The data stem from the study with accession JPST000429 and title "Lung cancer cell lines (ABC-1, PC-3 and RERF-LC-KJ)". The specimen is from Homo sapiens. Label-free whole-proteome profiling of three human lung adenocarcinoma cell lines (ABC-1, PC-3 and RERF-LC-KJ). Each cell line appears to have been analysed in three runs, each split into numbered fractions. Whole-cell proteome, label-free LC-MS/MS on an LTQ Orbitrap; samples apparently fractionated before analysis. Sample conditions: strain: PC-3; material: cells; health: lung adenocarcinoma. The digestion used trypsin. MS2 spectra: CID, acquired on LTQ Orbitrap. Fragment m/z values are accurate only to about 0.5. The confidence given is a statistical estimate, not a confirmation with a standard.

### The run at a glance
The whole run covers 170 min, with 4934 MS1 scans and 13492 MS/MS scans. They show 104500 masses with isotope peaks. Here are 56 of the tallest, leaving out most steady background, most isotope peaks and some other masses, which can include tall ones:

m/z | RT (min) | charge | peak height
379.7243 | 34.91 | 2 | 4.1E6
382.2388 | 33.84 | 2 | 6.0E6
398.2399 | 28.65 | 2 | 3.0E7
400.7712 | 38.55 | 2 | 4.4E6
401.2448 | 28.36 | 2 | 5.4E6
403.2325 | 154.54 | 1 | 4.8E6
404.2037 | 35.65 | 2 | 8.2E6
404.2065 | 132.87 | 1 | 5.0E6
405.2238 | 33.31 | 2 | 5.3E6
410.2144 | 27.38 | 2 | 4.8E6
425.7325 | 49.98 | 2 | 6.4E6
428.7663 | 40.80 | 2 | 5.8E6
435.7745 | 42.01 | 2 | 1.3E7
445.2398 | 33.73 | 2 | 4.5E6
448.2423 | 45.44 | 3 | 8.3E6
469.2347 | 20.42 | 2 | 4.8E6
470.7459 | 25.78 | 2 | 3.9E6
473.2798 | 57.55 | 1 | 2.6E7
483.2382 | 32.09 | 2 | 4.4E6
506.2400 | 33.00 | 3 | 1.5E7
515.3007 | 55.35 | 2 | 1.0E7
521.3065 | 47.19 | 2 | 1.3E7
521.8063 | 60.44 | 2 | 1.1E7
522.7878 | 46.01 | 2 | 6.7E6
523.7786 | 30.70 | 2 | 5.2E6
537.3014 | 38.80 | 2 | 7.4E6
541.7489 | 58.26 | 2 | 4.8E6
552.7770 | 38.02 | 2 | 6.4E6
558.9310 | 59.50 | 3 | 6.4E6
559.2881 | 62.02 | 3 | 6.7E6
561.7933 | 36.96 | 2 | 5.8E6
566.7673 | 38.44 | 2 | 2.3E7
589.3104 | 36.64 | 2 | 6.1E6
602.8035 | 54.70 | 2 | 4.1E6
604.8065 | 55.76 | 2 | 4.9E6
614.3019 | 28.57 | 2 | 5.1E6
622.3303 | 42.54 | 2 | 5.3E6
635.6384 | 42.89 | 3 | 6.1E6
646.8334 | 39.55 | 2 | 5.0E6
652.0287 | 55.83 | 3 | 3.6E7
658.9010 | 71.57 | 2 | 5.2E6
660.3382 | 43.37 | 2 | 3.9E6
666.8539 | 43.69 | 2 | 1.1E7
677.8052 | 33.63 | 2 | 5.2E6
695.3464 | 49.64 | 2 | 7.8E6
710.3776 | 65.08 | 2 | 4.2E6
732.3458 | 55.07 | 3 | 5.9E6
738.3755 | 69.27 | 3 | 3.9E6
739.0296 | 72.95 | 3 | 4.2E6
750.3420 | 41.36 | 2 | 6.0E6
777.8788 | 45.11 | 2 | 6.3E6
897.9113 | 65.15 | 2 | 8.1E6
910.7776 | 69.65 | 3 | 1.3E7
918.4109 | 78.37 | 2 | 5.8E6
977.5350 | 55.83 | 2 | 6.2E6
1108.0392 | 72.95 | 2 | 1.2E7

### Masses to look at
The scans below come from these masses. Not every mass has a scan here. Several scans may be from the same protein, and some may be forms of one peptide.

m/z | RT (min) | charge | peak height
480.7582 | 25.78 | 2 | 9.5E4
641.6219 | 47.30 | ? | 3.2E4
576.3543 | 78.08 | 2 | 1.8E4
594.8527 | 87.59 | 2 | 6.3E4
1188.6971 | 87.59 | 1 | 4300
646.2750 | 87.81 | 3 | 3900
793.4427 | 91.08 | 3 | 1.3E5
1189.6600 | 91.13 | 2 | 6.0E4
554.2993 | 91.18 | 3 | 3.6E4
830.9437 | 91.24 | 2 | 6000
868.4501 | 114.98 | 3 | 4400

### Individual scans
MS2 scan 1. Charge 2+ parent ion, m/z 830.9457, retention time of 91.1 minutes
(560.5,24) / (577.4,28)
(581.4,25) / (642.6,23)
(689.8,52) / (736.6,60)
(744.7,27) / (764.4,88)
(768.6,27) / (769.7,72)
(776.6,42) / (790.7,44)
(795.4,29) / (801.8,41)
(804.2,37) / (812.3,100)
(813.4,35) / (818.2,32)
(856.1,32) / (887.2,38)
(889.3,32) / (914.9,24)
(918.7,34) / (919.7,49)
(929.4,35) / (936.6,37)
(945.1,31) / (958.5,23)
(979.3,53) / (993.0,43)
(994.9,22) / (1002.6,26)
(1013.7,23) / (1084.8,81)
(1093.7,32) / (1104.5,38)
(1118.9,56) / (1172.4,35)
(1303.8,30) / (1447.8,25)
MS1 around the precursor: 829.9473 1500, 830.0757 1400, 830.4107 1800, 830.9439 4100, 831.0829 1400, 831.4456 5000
Fragment assignments: 1084.8: y9, 979.3: b9, 795.4: b7, 577.4: b5, 1447.8: y12, 1013.7: y8
Rank 1: VNFSEAFIAWIHVK - 0.90

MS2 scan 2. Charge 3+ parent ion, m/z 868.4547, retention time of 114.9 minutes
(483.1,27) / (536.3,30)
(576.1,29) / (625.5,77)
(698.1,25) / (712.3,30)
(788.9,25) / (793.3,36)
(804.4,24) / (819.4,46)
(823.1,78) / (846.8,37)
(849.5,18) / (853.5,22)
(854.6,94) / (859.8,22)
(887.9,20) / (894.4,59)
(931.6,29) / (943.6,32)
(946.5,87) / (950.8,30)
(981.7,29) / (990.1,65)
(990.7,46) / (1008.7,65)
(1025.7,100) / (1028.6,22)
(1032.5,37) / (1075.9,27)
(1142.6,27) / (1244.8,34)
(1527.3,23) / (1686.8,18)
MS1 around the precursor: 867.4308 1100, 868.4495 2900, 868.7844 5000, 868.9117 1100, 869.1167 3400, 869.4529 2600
Fragment assignments: 1025.7: y19 2+, 854.6: y15 2+, 946.5: y17 2+, 625.5: b6 or y11 2+, 990.1: y18 2+, 712.3: b7, 536.3: y5, 1142.6: b11, 788.9: y14 2+
Rank 1: VVELLASALMDLVQGVYHENSTSK - 0.90

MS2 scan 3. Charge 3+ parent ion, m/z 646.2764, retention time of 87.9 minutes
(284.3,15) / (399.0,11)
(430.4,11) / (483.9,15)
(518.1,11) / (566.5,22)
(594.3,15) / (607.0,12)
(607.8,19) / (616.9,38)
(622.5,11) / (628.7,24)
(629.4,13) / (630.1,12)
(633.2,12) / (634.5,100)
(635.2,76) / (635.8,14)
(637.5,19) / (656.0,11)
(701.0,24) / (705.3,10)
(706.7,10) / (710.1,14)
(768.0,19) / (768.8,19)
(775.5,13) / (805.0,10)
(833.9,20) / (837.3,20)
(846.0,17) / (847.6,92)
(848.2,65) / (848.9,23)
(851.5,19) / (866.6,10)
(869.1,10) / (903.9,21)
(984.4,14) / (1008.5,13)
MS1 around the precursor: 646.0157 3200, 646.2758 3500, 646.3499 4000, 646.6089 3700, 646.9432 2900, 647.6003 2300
Fragment assignments: 616.9: b10 2+, 701.0: b11-H2O 2+, 566.5: b9 2+, 837.3: b7, 833.9: b13 2+, 607.8: b10-H2O 2+, 594.3: y9 2+, 483.9: b8-H2O 2+, 710.1: b11 2+, 984.4: b8, 705.3: y5
Rank 1: QHEEPESFFTWFTDH - 0.99

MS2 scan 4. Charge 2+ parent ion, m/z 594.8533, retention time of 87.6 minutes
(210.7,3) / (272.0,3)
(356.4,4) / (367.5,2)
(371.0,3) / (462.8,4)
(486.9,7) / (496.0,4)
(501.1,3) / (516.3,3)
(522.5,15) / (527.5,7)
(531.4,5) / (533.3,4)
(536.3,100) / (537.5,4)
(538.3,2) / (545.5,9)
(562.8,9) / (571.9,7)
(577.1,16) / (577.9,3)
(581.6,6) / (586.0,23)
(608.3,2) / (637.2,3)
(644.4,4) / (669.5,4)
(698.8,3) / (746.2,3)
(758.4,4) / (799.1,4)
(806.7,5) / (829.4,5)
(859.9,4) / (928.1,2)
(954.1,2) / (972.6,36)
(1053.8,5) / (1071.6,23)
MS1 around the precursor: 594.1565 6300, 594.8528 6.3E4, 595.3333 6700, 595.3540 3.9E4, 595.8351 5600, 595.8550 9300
Fragment assignments: 972.6: b9, 586.0: p-H2O 2+, 1071.6: b10, 545.5: y5, 527.5: y5-H2O, 829.4: y8, 531.4: b5, 758.4: b7, 644.4: b6
Rank 1: VFIGNLNTLVV - 0.99

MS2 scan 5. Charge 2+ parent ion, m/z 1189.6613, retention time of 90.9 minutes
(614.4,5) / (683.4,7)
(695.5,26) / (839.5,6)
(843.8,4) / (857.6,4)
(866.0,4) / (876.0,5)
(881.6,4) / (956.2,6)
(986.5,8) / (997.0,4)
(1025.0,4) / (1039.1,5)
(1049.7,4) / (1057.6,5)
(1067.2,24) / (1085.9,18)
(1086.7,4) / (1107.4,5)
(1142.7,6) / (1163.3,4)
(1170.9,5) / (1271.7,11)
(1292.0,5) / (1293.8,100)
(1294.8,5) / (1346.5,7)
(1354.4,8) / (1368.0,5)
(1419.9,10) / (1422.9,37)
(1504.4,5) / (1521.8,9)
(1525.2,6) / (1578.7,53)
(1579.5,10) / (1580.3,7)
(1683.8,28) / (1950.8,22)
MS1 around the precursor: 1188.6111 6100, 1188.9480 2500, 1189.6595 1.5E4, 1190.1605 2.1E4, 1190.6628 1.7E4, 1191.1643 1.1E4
Fragment assignments: 1293.8: y13, 1578.7: y16, 1422.9: y14, 1683.8: b16, 695.5: y7, 1950.8: b19, 1579.5: y16 13C, 1521.8: y15, 683.4: b6-H2O, 1294.8: y13 13C, 1057.6: a10, 857.6: b8
Rank 1: IVSWSQVGVEPSIMGIGPIPAIK - 0.90

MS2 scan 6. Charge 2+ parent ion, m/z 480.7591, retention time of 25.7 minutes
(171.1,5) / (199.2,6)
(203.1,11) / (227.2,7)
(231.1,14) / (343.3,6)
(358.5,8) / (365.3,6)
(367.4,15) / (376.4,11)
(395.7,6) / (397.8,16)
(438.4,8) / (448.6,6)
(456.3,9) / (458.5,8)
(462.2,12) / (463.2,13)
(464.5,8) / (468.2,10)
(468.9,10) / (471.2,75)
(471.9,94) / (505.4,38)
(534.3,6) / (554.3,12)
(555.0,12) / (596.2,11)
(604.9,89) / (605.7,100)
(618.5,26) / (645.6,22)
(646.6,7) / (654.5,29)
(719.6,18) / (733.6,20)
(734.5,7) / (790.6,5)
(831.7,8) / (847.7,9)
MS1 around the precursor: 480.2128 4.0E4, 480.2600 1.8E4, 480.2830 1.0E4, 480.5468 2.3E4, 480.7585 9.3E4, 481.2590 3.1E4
Fragment assignments: 471.9: p-H2O 2+, 505.4: y4, 618.5: y5, 719.6: y6, 376.4: y3, 847.7: y8, 456.3: b5, 438.4: b5-H2O, 343.3: b4, 171.1: b2, 790.6: y7
Rank 1: LGATIENSR - 0.99

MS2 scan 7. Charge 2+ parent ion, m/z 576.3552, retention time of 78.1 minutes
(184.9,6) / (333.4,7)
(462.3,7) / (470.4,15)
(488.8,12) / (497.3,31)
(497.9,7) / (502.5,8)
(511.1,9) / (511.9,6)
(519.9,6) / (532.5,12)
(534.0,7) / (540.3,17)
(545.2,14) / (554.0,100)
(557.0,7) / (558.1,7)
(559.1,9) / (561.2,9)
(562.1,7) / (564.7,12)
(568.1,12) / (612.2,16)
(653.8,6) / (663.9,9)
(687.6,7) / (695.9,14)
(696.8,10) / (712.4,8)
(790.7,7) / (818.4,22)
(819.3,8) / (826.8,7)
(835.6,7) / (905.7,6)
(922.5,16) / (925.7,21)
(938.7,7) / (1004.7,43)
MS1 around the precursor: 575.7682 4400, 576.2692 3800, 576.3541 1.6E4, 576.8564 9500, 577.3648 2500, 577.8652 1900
Fragment assignments: 1004.7: b9, 925.7: y8, 540.3: b5, 612.2: y5, 511.1: y9-H2O 2+, 790.7: b7, 519.9: y9 2+
Rank 1: ILVTLLHTLE - 0.99

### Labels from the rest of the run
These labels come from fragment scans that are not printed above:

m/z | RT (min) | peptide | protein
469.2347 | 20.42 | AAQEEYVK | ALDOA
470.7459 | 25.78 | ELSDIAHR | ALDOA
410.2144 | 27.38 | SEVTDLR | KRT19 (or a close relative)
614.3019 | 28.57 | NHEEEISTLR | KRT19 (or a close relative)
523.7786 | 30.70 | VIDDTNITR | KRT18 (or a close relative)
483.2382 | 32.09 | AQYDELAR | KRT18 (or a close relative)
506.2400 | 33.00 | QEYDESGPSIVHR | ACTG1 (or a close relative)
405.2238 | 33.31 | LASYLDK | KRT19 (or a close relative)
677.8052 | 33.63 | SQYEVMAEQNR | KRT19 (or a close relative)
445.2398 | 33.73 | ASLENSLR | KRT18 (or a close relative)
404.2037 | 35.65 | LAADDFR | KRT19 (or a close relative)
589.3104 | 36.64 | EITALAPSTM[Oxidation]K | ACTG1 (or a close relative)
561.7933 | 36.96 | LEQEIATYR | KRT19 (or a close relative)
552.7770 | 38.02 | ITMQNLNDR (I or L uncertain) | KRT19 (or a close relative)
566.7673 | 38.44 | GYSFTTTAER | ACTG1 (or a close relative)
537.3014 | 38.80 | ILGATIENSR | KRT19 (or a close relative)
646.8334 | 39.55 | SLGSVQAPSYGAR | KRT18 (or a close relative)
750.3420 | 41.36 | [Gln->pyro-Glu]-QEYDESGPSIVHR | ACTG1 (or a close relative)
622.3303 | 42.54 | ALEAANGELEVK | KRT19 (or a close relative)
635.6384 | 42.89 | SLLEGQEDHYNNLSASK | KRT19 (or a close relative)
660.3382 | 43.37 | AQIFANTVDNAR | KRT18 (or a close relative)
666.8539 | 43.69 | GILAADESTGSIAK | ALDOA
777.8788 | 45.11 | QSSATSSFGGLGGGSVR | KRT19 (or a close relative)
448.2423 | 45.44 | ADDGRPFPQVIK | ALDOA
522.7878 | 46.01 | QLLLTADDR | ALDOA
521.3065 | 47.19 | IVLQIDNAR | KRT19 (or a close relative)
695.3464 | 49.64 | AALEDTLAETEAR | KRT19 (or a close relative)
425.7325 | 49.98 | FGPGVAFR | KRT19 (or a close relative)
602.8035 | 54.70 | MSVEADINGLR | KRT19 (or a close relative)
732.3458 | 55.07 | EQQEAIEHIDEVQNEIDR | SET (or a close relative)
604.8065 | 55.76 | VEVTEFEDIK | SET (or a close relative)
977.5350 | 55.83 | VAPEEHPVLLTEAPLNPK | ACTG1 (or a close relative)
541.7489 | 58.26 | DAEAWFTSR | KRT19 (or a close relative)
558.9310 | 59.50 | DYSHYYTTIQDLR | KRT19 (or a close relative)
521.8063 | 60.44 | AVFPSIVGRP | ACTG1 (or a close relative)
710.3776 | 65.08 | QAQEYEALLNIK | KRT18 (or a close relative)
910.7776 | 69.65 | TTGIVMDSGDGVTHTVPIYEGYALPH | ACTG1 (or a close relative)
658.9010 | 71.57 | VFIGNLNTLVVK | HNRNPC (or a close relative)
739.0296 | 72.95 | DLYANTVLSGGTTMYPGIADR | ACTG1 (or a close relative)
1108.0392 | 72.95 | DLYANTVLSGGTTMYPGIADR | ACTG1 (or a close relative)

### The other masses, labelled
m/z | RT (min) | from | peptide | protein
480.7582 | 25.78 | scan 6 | LGATIENSR | KRT19 (or a close relative)
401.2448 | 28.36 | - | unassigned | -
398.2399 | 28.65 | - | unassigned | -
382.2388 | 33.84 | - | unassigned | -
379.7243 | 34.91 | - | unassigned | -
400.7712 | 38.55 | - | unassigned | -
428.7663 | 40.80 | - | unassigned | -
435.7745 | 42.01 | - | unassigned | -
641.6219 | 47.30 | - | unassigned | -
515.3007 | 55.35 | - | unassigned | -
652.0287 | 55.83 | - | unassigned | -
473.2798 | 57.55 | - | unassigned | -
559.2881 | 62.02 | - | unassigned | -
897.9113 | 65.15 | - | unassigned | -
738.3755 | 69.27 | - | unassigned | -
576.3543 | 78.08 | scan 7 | ILVTLLHTLE | ACAT2
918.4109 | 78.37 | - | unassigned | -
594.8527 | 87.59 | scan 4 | VFIGNLNTLVV | HNRNPC (or a close relative)
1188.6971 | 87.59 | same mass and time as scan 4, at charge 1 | VFIGNLNTLVV | HNRNPC (or a close relative)
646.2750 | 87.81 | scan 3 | QHEEPESFFTWFTDH | SET (or a close relative)
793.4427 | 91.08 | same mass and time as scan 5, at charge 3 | IVSWSQVGVEPSIMGIGPIPAIK | ACAT2
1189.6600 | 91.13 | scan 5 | IVSWSQVGVEPSIMGIGPIPAIK | ACAT2
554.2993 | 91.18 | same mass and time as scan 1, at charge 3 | VNFSEAFIAWIHVK | ATP6V1C1
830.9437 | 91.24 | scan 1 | VNFSEAFIAWIHVK | ATP6V1C1
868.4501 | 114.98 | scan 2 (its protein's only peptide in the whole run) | VVELLASALMDLVQGVYHENSTSK | PDSS2 (rests on one peptide)
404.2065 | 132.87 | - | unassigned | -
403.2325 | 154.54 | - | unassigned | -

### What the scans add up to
- Scans 5 and 7: 2 peptides of Acetyl-CoA acetyltransferase, cytosolic (ACAT2, Q9BWD1). These scans cover residues 280-302 and 362-371 of its 397 residues.